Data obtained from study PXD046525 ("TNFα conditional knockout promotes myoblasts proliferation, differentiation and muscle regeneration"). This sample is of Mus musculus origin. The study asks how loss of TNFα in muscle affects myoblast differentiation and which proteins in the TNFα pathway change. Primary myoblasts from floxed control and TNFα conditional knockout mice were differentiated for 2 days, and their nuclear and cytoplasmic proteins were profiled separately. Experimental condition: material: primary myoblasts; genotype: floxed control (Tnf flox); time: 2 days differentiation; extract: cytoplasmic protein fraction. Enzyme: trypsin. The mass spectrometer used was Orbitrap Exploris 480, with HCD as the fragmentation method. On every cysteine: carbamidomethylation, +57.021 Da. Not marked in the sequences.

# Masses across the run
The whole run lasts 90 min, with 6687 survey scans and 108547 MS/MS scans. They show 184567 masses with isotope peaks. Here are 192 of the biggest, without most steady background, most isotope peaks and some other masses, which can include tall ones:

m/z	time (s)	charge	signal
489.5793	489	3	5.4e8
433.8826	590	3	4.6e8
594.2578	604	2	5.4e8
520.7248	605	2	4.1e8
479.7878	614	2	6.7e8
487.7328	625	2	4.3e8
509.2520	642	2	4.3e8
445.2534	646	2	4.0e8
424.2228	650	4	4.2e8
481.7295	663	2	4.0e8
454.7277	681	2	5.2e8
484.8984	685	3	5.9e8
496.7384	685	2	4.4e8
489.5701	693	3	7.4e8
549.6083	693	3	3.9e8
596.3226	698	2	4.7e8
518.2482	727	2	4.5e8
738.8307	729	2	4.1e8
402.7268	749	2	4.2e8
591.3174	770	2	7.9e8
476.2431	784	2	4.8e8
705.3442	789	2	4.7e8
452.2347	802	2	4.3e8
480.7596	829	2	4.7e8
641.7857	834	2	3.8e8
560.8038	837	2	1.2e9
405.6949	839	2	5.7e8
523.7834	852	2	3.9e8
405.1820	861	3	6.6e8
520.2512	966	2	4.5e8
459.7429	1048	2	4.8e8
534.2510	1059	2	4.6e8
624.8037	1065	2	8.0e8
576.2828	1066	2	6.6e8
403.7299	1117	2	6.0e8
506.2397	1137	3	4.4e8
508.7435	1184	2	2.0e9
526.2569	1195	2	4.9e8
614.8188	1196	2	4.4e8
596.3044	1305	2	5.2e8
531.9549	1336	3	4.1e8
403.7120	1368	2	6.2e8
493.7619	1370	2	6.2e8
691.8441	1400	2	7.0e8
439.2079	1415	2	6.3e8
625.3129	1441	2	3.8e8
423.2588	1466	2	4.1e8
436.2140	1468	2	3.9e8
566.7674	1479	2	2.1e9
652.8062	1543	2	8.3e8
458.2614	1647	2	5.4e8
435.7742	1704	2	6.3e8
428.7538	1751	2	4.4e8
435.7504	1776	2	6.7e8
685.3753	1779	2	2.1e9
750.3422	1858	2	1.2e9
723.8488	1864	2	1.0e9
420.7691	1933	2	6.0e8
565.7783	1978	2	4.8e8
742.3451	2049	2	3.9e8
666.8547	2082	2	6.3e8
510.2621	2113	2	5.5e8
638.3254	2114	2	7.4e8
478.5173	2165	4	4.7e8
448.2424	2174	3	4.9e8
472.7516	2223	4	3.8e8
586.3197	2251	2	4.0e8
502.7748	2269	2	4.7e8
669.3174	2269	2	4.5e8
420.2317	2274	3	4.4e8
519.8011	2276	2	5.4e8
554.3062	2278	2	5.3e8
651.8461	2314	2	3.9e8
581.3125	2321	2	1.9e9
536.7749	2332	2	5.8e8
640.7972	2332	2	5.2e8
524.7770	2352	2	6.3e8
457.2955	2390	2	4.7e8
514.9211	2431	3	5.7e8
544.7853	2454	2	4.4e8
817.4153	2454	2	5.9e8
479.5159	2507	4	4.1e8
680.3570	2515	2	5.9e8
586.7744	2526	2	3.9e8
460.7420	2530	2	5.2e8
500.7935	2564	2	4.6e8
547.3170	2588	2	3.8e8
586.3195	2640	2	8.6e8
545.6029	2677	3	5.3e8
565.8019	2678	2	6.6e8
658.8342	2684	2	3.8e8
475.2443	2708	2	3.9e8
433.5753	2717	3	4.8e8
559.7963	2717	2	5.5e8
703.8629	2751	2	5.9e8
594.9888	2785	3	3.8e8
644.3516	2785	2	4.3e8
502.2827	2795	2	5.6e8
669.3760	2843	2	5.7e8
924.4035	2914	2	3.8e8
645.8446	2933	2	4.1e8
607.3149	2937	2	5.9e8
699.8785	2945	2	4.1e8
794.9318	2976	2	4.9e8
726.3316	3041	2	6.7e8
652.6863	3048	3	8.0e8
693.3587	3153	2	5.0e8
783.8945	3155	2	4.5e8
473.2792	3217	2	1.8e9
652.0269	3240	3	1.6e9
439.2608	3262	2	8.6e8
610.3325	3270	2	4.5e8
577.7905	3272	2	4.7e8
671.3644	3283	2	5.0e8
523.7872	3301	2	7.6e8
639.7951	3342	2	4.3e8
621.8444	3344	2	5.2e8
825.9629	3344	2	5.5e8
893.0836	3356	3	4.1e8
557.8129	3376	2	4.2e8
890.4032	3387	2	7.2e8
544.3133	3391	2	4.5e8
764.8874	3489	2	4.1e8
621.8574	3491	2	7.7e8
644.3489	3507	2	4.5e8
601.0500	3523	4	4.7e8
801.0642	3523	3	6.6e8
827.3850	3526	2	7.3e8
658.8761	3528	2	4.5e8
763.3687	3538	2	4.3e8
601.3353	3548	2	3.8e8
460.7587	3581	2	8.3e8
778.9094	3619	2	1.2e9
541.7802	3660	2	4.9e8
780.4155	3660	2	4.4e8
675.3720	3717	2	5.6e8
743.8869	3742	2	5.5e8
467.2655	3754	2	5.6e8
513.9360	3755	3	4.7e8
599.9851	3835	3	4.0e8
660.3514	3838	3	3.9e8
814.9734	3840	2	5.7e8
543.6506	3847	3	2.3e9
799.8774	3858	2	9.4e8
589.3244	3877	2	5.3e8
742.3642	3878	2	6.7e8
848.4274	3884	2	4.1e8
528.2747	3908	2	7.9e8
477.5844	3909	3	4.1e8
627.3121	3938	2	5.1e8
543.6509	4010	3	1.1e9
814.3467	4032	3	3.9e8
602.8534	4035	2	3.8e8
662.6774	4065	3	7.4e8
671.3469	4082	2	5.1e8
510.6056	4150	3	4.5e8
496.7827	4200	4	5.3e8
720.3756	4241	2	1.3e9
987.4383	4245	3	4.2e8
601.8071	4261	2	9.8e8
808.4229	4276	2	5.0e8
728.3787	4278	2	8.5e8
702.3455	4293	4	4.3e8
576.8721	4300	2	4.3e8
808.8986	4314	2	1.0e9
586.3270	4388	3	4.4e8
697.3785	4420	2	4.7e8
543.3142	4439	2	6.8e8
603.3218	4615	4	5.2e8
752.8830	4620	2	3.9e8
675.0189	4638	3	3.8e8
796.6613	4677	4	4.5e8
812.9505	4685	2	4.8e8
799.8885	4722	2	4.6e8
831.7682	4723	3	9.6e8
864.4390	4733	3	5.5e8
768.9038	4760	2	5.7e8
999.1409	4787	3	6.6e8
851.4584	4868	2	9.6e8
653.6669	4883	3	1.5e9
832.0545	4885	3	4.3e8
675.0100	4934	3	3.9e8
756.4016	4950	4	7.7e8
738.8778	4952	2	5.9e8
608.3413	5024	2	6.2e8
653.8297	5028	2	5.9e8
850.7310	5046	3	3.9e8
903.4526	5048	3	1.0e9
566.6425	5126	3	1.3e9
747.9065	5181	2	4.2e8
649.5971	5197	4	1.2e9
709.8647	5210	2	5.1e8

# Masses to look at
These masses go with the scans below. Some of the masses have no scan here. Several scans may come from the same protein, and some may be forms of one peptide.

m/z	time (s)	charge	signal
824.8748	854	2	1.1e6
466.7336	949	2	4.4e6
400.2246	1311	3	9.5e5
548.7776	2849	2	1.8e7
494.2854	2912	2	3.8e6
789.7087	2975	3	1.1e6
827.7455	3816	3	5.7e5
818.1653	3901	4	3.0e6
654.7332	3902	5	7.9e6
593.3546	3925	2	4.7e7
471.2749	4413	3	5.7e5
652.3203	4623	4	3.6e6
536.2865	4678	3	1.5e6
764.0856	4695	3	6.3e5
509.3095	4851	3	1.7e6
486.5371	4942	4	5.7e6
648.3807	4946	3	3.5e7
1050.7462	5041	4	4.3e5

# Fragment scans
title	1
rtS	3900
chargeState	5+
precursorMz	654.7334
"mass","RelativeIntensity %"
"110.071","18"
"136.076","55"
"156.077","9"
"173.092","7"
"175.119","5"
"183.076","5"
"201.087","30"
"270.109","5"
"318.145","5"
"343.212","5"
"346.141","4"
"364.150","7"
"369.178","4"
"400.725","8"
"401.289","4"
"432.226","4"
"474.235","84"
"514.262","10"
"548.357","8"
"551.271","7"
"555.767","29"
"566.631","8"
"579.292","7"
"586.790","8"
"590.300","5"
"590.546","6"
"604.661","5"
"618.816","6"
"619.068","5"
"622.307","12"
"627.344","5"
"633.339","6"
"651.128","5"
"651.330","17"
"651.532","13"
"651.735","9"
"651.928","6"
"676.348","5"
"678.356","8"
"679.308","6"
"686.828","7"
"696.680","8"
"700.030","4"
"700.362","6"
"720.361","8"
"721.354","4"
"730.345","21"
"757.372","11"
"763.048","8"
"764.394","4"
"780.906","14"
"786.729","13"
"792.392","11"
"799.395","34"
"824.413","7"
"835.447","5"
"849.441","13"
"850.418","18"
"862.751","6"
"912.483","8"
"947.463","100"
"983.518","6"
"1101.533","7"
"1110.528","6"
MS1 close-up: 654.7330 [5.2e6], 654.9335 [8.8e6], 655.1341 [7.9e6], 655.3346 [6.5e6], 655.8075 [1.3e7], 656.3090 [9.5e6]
ID: RVEELGDLAQAHIQHLSEAAGEDDHFLIR
Assignment confidence: very high, 99%
Protein: RAB7A-interacting MON1-CCZ1 complex subunit 1 (Rimoc1, Q8BR90)
Assigned peaks: 110.071: imm. H, 175.119: y1, 343.212: y5^2, 400.725: y6^2, 401.289: y3, 514.262: b4, 548.357: y4, 551.271: y9^2, 566.631: b15^3, 586.790: y10^2, 622.307: y11^2, 627.344: b5, 633.339: b17^3, 651.128: precursor-H2O^5, 651.330: precursor-NH3^5, 651.532: precursor-NH3^5 isotope, 651.735: precursor-NH3^5 2nd isotope, 676.348: b18^3, 686.828: y12^2, 696.680: y18^3, 700.030: b19^3, 700.362: b19^3 isotope, 720.361: y19^3, 730.345: y13^2, 763.048: y20^3, 780.906: b14^2, 786.729: y21^3, 799.395: b7, 824.413: y22^3, 849.441: b15^2, 912.483: b8, 983.518: b9, 1101.533: y9

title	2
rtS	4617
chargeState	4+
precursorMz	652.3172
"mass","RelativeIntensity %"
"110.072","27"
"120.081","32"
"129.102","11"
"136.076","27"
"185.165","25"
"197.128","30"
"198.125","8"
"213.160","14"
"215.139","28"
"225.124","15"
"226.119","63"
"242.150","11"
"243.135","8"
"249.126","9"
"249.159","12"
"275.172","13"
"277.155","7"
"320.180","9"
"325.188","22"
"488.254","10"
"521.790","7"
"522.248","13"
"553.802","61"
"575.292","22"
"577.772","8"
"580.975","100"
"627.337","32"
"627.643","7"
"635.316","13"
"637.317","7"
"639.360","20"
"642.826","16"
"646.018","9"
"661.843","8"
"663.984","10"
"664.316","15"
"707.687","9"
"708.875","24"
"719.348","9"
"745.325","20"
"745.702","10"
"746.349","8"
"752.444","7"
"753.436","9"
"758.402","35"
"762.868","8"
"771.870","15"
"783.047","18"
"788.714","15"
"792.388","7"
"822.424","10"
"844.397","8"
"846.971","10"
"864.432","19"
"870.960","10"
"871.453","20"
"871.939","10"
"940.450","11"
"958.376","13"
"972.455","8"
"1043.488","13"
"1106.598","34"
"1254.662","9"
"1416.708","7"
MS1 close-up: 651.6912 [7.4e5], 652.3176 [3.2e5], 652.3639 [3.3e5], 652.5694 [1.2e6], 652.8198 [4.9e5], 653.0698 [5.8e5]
ID: ELENLQHTVEELQAQVHSMDGAK
Assignment confidence: very high, 99%
Protein: GRIP1-associated protein 1 (Gripap1, Q8VD04)
Assigned peaks: 110.072: imm. H, 129.102: y1-H2O, 215.139: a2, 225.124: b2-H2O, 243.135: b2, 275.172: y3, 522.248: y10^2, 577.772: y11-NH3^2, 642.826: y12^2, 707.687: y19^3, 745.325: y7, 745.702: y20^3, 762.868: y14-H2O^2, 771.870: y14^2, 788.714: y21^3, 844.397: y8, 864.432: b7, 871.939: y16^2, 940.450: y17^2, 972.455: y9, 1043.488: y10

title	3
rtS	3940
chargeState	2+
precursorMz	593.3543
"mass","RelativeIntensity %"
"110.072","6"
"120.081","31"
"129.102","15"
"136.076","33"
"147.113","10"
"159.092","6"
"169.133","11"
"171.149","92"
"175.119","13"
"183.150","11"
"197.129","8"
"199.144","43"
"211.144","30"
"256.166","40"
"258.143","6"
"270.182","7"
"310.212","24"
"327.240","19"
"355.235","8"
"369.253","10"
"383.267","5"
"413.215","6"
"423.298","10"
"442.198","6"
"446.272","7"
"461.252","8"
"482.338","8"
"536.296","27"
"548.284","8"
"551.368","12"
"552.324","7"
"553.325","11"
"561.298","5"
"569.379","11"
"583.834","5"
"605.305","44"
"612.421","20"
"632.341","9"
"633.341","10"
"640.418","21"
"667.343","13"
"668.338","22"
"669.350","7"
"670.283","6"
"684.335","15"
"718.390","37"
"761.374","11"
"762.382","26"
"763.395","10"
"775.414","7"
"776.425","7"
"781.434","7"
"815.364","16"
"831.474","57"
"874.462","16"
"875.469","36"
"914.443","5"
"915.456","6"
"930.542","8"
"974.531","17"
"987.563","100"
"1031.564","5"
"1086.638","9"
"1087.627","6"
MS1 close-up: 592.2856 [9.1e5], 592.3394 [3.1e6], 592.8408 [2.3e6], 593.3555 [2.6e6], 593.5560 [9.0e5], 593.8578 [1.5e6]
ID: VVGVLLGSWQK
Assignment confidence: very high, 99%
Protein: 26S proteasome non-ATPase regulatory subunit 7 (Psmd7, P26516)
Assigned peaks: 129.102: y1-H2O, 147.113: y1, 159.092: imm. W, 171.149: a2, 199.144: b2, 256.166: b3, 258.143: y2-NH3, 270.182: internal GVL, 327.240: a4, 355.235: b4, 369.253: internal VGVL, 383.267: internal GVLL, 461.252: y3, 548.284: y4, 605.305: y5, 718.390: y6, 831.474: y7, 930.542: y8, 987.563: y9, 1086.638: y10

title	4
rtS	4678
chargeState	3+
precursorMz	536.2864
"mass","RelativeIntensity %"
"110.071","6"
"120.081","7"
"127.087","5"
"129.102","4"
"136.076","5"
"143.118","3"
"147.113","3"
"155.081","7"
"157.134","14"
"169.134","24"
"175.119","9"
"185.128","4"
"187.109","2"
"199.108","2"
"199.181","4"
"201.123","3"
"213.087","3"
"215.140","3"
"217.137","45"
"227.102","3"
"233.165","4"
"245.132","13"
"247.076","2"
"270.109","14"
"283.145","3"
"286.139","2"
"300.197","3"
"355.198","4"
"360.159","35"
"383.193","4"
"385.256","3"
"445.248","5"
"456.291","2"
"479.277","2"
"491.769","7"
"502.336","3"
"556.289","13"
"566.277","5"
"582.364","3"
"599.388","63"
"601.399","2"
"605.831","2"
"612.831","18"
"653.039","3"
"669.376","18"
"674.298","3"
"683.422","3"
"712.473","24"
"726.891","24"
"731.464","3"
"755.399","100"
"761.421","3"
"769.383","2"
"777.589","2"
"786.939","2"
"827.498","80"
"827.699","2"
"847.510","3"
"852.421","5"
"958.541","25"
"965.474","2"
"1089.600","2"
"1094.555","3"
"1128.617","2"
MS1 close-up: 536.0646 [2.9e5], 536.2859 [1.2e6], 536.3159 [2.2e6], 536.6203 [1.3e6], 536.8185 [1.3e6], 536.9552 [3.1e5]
ID: PGDLIEIFRPMYR
Assignment confidence: very high, 99%
Protein: Phospholipase A and acyltransferase 3 (Plaat3, Q8R3U1)
Assigned peaks: 120.081: imm. F, 127.087: a2, 136.076: imm. Y, 155.081: b2, 175.119: y1, 270.109: b3, 286.139: internal GDL, 355.198: a4, 383.193: b4, 491.769: y7^2, 556.289: y8^2, 566.277: y4, 612.831: y9^2, 669.376: y10^2, 726.891: y11^2, 755.399: y12^2, 852.421: y6-NH3, 1094.555: y8-NH3

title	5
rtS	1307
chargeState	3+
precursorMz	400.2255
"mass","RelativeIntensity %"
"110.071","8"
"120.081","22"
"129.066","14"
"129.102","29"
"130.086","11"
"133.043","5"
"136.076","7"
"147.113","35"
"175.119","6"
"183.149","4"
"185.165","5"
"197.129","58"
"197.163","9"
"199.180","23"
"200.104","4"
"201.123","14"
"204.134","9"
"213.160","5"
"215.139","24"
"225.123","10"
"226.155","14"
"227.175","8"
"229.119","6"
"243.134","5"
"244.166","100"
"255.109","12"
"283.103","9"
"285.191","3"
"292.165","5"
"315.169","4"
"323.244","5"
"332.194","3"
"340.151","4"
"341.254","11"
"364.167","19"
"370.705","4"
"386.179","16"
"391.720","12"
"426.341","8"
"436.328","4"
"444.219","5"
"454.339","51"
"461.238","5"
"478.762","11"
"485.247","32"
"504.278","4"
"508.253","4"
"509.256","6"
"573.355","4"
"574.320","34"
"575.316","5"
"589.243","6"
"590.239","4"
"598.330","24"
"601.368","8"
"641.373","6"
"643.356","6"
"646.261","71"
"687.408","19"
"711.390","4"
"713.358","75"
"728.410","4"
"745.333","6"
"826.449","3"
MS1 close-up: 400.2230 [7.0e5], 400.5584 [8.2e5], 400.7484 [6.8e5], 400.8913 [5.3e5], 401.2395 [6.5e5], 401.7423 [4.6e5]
ID: no peptide assigned

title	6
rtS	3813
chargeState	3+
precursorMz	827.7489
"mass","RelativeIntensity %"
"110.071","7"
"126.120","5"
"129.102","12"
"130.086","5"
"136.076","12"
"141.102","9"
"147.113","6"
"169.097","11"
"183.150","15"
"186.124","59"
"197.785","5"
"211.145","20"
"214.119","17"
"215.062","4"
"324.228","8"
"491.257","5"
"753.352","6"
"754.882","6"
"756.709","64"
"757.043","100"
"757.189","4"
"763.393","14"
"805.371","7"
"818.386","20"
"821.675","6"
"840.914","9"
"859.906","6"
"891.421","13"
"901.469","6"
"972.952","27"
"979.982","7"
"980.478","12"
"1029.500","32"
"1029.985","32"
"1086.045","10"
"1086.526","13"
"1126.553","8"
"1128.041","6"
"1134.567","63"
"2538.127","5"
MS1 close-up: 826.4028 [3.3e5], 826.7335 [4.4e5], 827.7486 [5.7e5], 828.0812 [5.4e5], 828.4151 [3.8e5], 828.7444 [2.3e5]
ID: no reliable match

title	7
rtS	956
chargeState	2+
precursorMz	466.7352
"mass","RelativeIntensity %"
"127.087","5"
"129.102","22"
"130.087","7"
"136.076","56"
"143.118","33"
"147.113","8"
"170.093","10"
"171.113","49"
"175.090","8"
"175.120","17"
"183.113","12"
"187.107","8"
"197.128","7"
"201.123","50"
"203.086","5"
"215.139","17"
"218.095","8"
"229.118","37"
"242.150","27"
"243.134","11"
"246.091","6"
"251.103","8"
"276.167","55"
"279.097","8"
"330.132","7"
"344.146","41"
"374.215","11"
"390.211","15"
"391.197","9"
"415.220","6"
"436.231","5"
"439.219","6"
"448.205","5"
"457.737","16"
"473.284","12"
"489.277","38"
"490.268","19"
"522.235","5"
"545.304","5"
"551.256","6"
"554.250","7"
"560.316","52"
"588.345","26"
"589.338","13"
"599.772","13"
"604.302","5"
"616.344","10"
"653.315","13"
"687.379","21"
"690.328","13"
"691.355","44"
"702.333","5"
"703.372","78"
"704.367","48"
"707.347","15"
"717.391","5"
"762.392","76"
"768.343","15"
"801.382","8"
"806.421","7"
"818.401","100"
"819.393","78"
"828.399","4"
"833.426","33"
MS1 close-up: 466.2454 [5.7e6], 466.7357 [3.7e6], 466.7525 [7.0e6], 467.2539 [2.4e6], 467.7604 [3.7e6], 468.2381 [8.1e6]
ID: NMAALQER
Assignment confidence: high, 90%
Protein: GRIP1-associated protein 1 (Gripap1, Q8VD04)
Assigned peaks: 175.120: y1, 218.095: a2, 246.091: b2, 457.737: precursor-H2O^2, 545.304: y4, 616.344: y5, 687.379: y6, 801.382: y7-NH3
Likely also present: IDDVVNTR, 2+, precursor 466.25. Ions: 229.118: b2, 276.167: y2, 344.146: b3, 390.211: y3, 489.277: y4, 588.345: y5, 703.372: y6, 818.401: y7

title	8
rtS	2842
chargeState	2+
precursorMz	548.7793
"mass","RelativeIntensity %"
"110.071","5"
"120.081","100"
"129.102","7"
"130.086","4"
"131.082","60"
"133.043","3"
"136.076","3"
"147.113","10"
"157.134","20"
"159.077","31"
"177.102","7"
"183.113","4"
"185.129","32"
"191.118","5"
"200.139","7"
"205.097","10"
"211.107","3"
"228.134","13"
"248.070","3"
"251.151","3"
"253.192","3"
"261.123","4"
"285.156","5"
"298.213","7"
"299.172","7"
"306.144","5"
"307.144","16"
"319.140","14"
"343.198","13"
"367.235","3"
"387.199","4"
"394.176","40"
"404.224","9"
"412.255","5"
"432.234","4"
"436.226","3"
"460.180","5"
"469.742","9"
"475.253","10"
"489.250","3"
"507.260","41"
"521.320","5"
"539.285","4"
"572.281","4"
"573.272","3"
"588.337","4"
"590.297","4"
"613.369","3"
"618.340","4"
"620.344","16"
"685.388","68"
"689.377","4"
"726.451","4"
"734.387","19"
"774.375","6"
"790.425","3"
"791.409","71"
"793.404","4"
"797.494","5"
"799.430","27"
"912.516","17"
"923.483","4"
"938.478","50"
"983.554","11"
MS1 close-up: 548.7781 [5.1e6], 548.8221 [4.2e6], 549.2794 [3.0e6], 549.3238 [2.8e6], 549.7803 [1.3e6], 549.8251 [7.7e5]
ID: SAVGKM(+15.99)LSCK
Assignment confidence: very high, 99%
Protein: Predicted gene 11100 (Gm11100, A0A5F8MPS3)
Assigned peaks: 129.102: y1-H2O, 130.086: y1-NH3, 131.082: a2, 133.043: imm. C(cam), 147.113: y1, 159.077: b2, 228.134: internal AVG, 307.144: y2, 319.140: y5-NH3^2, 387.199: b8-NH3^2, 394.176: y3, 469.742: y8^2, 489.250: y4-H2O, 507.260: y4, 572.281: b6-H2O, 573.272: b6-NH3, 590.297: b6, 938.478: y8
Likely also present: LALNPLAQEK, 2+, precursor 548.82. Ions: 185.129: b2, 298.213: b3, 412.255: b4, 475.253: y4, 588.337: y5, 685.388: y6, 799.430: y7, 912.516: y8, 983.554: y9

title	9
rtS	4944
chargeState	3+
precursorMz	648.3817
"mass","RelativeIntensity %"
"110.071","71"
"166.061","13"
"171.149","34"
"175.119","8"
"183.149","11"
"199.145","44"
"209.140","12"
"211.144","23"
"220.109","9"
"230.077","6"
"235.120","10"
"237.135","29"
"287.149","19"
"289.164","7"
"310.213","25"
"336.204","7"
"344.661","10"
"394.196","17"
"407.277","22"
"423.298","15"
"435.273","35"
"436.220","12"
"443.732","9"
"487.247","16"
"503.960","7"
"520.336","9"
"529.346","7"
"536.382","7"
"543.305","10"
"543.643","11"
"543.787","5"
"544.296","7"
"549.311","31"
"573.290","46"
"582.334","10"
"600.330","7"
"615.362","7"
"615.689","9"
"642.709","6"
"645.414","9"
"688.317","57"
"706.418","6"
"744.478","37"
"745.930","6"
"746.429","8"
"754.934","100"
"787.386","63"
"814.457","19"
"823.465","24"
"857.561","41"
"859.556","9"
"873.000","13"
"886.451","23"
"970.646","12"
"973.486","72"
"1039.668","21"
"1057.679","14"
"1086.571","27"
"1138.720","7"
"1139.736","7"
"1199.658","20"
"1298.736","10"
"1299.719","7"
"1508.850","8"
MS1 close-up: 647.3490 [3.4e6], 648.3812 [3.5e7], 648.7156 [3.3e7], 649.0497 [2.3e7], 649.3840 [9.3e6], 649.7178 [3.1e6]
ID: VVVHPLVLLSVVDHFNR
Assignment confidence: very high, 99%
Protein: 26S proteasome non-ATPase regulatory subunit 7 (Psmd7, P26516)
Assigned peaks: 110.071: imm. H, 171.149: a2, 175.119: y1, 183.149: internal PL-CO, 199.145: b2, 209.140: internal VH-CO, 211.144: internal PL, 235.120: internal HP, 237.135: internal VH, 287.149: y4^2, 289.164: y2, 310.213: internal PLV, 336.204: internal VVH, 344.661: y5^2, 394.196: y6^2, 407.277: a4, 423.298: internal PLVL, 435.273: b4, 443.732: y7^2, 487.247: y8^2, 520.336: b10-H2O^2, 529.346: b10^2, 536.382: internal PLVLL, 543.787: y9^2, 549.311: y14^3, 573.290: y4, 582.334: y15^3, 600.330: y10^2, 615.362: y16^3, 642.709: precursor-NH3^3, 645.414: b6, 688.317: y5, 744.478: b7, 745.930: y13-H2O^2, 746.429: y13-H2O^2 isotope, 754.934: y13^2, 787.386: y6, 814.457: y14-H2O^2, 823.465: y14^2, 857.561: b8, 873.000: y15^2, 886.451: y7, 970.646: b9, 973.486: y8, 1039.668: b10-H2O, 1057.679: b10, 1086.571: y9, 1199.658: y10, 1298.736: y11, 1508.850: y13

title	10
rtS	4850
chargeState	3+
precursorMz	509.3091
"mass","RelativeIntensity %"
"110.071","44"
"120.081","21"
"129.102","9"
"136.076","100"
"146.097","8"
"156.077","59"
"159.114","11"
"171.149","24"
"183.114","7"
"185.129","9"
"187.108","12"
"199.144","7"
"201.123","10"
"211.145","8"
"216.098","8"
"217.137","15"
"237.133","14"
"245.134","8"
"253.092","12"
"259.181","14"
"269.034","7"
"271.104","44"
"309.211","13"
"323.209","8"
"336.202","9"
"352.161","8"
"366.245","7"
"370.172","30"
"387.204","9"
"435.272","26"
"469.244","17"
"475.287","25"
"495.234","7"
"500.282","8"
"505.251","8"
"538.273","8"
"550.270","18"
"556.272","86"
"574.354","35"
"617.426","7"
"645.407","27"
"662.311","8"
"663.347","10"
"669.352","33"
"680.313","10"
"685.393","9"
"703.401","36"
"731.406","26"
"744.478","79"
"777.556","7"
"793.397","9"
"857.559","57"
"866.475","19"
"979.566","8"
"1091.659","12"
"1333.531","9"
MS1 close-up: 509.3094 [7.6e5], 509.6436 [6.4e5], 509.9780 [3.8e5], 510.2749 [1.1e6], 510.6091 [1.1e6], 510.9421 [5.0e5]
Compared with scan 9, the neutral mass is about 417.22 Da lighter. Shared peaks include scan 9's b2, b4, b6, b7 and b8. Moved by the same mass: that scan's y4 to 156.077 (y1 here), y5 to 271.104 (y2 here), y6 to 370.172 (y3 here), y7 to 469.244 (y4 here), y8 to 556.272 (y5 here).
ID: VVVHPLVLLSVVDH
Assignment confidence: very high, 99%
Protein: 26S proteasome non-ATPase regulatory subunit 7 (Psmd7, P26516)
Assigned peaks: 110.071: imm. H, 156.077: y1, 159.114: internal SV-CO, 171.149: a2, 183.114: internal LS-H2O, 187.108: internal SV, 199.144: b2, 201.123: internal LS, 211.145: internal PL, 237.133: internal VH, 253.092: y2-H2O, 271.104: y2, 323.209: b6^2, 336.202: internal VVH, 352.161: y3-H2O, 370.172: y3, 435.272: b4, 469.244: y4, 556.272: y5, 645.407: b6, 669.352: y6, 744.478: b7, 857.559: b8, 1091.659: y10

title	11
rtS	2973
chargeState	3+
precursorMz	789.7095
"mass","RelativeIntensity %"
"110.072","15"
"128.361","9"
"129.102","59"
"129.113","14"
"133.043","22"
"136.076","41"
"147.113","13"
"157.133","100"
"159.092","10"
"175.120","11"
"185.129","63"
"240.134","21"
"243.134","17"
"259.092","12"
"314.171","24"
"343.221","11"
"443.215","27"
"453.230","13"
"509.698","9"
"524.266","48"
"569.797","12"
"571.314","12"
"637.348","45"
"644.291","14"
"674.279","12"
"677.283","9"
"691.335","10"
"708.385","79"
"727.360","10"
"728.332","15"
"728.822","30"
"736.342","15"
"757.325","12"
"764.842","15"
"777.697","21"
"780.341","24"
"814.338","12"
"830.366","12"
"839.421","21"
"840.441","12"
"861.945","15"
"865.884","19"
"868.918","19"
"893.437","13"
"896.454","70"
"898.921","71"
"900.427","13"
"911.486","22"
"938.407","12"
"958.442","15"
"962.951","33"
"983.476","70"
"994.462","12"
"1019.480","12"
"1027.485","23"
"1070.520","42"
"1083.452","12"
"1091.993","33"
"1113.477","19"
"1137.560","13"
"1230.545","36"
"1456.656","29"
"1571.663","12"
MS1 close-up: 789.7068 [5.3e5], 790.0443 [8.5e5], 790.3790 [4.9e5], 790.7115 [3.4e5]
ID: ALEEKPKDPECSSGMAIAMFR
Assignment confidence: very high, 99%
Protein: Interferon-induced protein with tetratricopeptide repeats 3 (Ifit3, Q64345)
Assigned peaks: 129.113: imm. R, 133.043: imm. C(cam), 157.133: a2, 175.120: y1, 185.129: b2, 243.134: internal LE, 259.092: internal EE, 314.171: b3, 443.215: b4, 453.230: y3, 524.266: y4, 571.314: b5, 637.348: y5, 708.385: y6, 728.822: y13^2, 736.342: b13^2, 764.842: b14^2, 830.366: b15^2, 839.421: y7, 865.884: b16^2, 896.454: y8, 898.921: y16^2, 911.486: b8, 962.951: y17^2, 983.476: y9, 1027.485: y18^2, 1070.520: y10, 1091.993: y19^2, 1137.560: b10, 1230.545: y11, 1456.656: y13, 1571.663: y14

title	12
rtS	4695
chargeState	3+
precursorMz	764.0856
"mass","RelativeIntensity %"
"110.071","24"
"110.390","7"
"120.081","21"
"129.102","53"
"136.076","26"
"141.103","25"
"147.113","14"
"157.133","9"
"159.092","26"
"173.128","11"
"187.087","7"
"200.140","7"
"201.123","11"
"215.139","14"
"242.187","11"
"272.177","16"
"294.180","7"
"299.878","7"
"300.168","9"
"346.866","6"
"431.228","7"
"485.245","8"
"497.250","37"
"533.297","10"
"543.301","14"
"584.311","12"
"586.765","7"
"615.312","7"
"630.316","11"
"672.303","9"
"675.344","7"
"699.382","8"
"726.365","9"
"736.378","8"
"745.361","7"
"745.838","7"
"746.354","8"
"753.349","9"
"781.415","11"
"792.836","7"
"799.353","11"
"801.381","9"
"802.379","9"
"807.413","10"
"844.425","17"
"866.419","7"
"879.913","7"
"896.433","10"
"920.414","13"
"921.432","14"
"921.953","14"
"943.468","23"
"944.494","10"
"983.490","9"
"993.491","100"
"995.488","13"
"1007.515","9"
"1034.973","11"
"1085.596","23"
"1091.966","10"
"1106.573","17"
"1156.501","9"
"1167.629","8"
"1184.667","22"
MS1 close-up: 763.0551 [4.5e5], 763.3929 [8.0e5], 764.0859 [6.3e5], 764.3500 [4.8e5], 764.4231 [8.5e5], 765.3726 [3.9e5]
ID: LKPYVAAQVDVLPDTFTLGDK
Assignment confidence: high, 90%
Protein: Receptor-type tyrosine-protein phosphatase F (Ptprf, A2A8L5)
Assigned peaks: 120.081: imm. F, 129.102: y1-H2O, 136.076: imm. Y, 147.113: y1, 242.187: b2, 431.228: internal PYVA, 497.250: y9^2, 533.297: y5, 543.301: b10^2, 781.415: y7, 896.433: y8, 993.491: y9, 1085.596: b10, 1106.573: y10, 1167.629: b11-NH3, 1184.667: b11

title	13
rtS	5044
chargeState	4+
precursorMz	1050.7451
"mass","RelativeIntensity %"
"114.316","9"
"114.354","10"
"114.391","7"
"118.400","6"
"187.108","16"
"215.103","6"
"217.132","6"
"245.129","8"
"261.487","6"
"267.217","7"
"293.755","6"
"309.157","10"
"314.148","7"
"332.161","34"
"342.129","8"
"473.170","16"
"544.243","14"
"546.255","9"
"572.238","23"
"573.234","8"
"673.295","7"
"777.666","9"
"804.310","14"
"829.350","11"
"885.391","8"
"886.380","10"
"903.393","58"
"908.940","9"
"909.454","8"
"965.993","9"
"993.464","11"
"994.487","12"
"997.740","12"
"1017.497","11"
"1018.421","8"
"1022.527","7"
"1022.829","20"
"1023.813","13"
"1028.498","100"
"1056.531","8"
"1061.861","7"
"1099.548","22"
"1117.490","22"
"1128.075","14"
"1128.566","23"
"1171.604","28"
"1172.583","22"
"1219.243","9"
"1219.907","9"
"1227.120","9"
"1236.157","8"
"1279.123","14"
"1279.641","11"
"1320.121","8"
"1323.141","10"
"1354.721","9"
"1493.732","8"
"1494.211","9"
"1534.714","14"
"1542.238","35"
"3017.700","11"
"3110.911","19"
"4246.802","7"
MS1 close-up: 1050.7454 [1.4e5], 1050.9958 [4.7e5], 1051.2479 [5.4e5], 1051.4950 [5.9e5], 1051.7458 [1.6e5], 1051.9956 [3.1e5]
ID: DVPFSPDEMVPPNMSSQSGPIGPDHLDHMTPEQIAWLK
Assignment confidence: high, 90%
Protein: B-cell CLL/lymphoma 9 protein (Bcl9, Q9D219)
Assigned peaks: 187.108: a2, 215.103: b2, 309.157: internal PPN, 314.148: internal PFS-H2O, 332.161: internal PFS, 342.129: internal PDE, 473.170: internal PDEM, 544.243: internal PFSPD, 546.255: b5, 572.238: internal PDEMV, 908.940: y15-NH3^2, 965.993: y16^2, 994.487: y17^2, 1018.421: b9, 1028.498: y28^3, 1099.548: y19^2, 1117.490: b10, 1128.075: y20^2, 1171.604: y21^2, 1227.120: y22-NH3^2, 1279.123: y23^2, 1493.732: y27^2, 1542.238: y28^2

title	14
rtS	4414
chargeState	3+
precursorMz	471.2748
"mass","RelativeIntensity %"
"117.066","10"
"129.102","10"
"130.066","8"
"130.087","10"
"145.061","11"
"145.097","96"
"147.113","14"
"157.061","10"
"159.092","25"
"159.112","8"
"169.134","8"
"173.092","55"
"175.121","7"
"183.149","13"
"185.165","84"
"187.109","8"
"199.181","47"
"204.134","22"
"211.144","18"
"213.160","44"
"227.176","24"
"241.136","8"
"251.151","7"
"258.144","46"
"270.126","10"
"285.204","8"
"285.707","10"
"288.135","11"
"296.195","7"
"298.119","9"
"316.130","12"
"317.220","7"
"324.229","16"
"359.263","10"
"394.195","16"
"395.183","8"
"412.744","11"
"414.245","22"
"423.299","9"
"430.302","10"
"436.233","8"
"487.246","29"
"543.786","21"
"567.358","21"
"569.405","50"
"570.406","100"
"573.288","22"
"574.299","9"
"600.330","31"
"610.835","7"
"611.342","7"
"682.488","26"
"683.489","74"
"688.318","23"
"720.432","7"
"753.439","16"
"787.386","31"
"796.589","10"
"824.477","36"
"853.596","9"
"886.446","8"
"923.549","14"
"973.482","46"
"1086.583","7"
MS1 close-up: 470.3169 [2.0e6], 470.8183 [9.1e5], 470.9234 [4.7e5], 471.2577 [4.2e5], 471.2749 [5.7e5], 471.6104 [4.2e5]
Relative to scan 9, the neutral mass is about 531.32 Da lighter. Recurring here: scan 9's y6, y6^2, y7, y8, y8^2, y9, y9^2 and y10^2. Moved by the same mass: that scan's b7 to 213.160 (b2 here).
ID: LVLLSVVDHFNR
Assignment confidence: very high, 99%
Protein: 26S proteasome non-ATPase regulatory subunit 7 (Psmd7, P26516)
Assigned peaks: 175.121: y1, 185.165: a2, 213.160: b2, 394.195: y6^2, 436.233: y3, 487.246: y8^2, 543.786: y9^2, 573.288: y4, 600.330: y10^2, 610.835: b11-NH3^2, 611.342: b11-NH3^2 isotope, 688.318: y5, 787.386: y6, 886.446: y7, 973.482: y8, 1086.583: y9

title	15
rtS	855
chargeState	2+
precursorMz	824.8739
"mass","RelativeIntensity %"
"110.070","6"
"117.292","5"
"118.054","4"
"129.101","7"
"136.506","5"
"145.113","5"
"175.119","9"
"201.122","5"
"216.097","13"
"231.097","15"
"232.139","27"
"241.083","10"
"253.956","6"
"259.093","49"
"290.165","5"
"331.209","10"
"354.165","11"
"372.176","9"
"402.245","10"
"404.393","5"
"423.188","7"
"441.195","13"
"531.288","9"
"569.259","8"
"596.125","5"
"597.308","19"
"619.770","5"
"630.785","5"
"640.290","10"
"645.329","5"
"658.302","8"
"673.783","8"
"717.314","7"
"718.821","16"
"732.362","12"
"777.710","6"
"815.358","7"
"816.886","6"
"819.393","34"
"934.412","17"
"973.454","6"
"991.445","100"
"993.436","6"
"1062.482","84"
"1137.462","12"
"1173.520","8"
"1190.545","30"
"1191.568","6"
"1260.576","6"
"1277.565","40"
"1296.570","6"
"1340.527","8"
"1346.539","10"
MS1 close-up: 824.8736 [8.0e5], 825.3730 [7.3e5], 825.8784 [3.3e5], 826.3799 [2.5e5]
ID: EELSQAGDSSNEAVGR
Assignment confidence: very high, 99%
Protein: Ankyrin repeat and IBR domain-containing protein 1 (Ankib1, Q6ZPS6)
Assigned peaks: 175.119: y1, 201.122: internal LS, 216.097: internal SQ, 231.097: a2, 232.139: y2, 241.083: b2-H2O, 259.093: b2, 331.209: y3, 354.165: b3-H2O, 372.176: b3, 402.245: y4, 441.195: b4-H2O, 531.288: y5, 569.259: b5-H2O, 630.785: y13-NH3^2, 640.290: b6-H2O, 645.329: y6, 658.302: b6, 732.362: y7, 819.393: y8, 934.412: y9, 991.445: y10, 1062.482: y11, 1173.520: y12-NH3, 1190.545: y12, 1277.565: y13

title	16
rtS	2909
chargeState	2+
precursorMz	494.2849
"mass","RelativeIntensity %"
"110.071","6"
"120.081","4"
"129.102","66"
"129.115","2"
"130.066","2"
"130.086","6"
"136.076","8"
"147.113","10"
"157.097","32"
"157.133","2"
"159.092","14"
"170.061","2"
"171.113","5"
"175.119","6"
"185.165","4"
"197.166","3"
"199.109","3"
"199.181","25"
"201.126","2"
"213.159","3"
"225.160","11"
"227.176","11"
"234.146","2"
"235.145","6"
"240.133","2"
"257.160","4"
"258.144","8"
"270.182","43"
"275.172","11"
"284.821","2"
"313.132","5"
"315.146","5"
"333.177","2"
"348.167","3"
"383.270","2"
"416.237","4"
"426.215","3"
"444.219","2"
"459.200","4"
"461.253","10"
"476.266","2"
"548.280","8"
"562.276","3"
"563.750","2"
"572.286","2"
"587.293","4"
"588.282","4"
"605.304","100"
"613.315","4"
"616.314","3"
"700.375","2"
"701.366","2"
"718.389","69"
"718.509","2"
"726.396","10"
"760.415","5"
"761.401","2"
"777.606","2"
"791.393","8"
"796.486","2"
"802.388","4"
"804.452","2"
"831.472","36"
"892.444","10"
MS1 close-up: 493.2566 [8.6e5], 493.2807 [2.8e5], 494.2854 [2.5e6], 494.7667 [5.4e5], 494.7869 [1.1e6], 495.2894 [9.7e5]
Relative to scan 3, the neutral mass is about 198.14 Da lighter. Shared peaks include that scan's y1, y3, y4, y5, y6 and y7. Moved by the same mass: that scan's b4 to 157.097 (b2 here).
ID: GVLLGSWQK
Assignment confidence: very high, 99%
Protein: 26S proteasome non-ATPase regulatory subunit 7 (Psmd7, P26516)
Assigned peaks: 129.102: a2, 130.086: y1-NH3, 147.113: y1, 157.097: b2, 159.092: imm. W, 171.113: internal LG, 185.165: internal VL-CO, 199.181: internal LL-CO, 213.159: internal VL, 227.176: internal LL, 257.160: y2-H2O, 258.144: y2-NH3, 270.182: b3, 275.172: y2, 315.146: internal WQ, 416.237: y7^2, 444.219: y3-NH3, 459.200: internal GSWQ, 461.253: y3, 548.280: y4, 587.293: y5-H2O, 588.282: y5-NH3, 605.304: y5, 700.375: y6-H2O, 701.366: y6-NH3, 718.389: y6, 831.472: y7

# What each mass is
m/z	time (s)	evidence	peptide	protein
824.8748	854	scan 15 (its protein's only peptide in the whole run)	EELSQAGDSSNEAVGR	Ankib1 (rests on one peptide)
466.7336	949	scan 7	NMAALQER	Gripap1
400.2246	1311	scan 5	not assigned	-
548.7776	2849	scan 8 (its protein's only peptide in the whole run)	SAVGKM(+15.99)LSCK	Predicted gene 11100 (A0A5F8MPS3) (rests on one peptide)
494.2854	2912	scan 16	GVLLGSWQK	Psmd7
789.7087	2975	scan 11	ALEEKPKDPECSSGMAIAMFR	Ifit3
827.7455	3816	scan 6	not assigned	-
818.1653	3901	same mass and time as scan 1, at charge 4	RVEELGDLAQAHIQHLSEAAGEDDHFLIR	Rimoc1
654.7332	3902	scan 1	RVEELGDLAQAHIQHLSEAAGEDDHFLIR	Rimoc1
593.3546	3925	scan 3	VVGVLLGSWQK	Psmd7
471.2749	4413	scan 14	LVLLSVVDHFNR	Psmd7
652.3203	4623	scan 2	ELENLQHTVEELQAQVHSMDGAK	Gripap1
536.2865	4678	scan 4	PGDLIEIFRPMYR	Plaat3
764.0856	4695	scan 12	LKPYVAAQVDVLPDTFTLGDK	Ptprf
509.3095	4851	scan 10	VVVHPLVLLSVVDH	Psmd7
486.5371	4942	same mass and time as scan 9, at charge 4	VVVHPLVLLSVVDHFNR	Psmd7
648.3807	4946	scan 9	VVVHPLVLLSVVDHFNR	Psmd7
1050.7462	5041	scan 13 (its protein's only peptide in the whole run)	DVPFSPDEMVPPNMSSQSGPIGPDHLDHMTPEQIAWLK	Bcl9 (rests on one peptide)

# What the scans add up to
- Scans 2 and 7: 2 peptides of GRIP1-associated protein 1 (Gripap1, Q8VD04). These scans cover residues 146-153 and 465-487 of its 806 residues.
- Scans 3, 9, 10, 14 and 16: 5 peptides of 26S proteasome non-ATPase regulatory subunit 7 (Psmd7, P26516). These scans cover residues 9-25 and 35-45 of its 321 residues.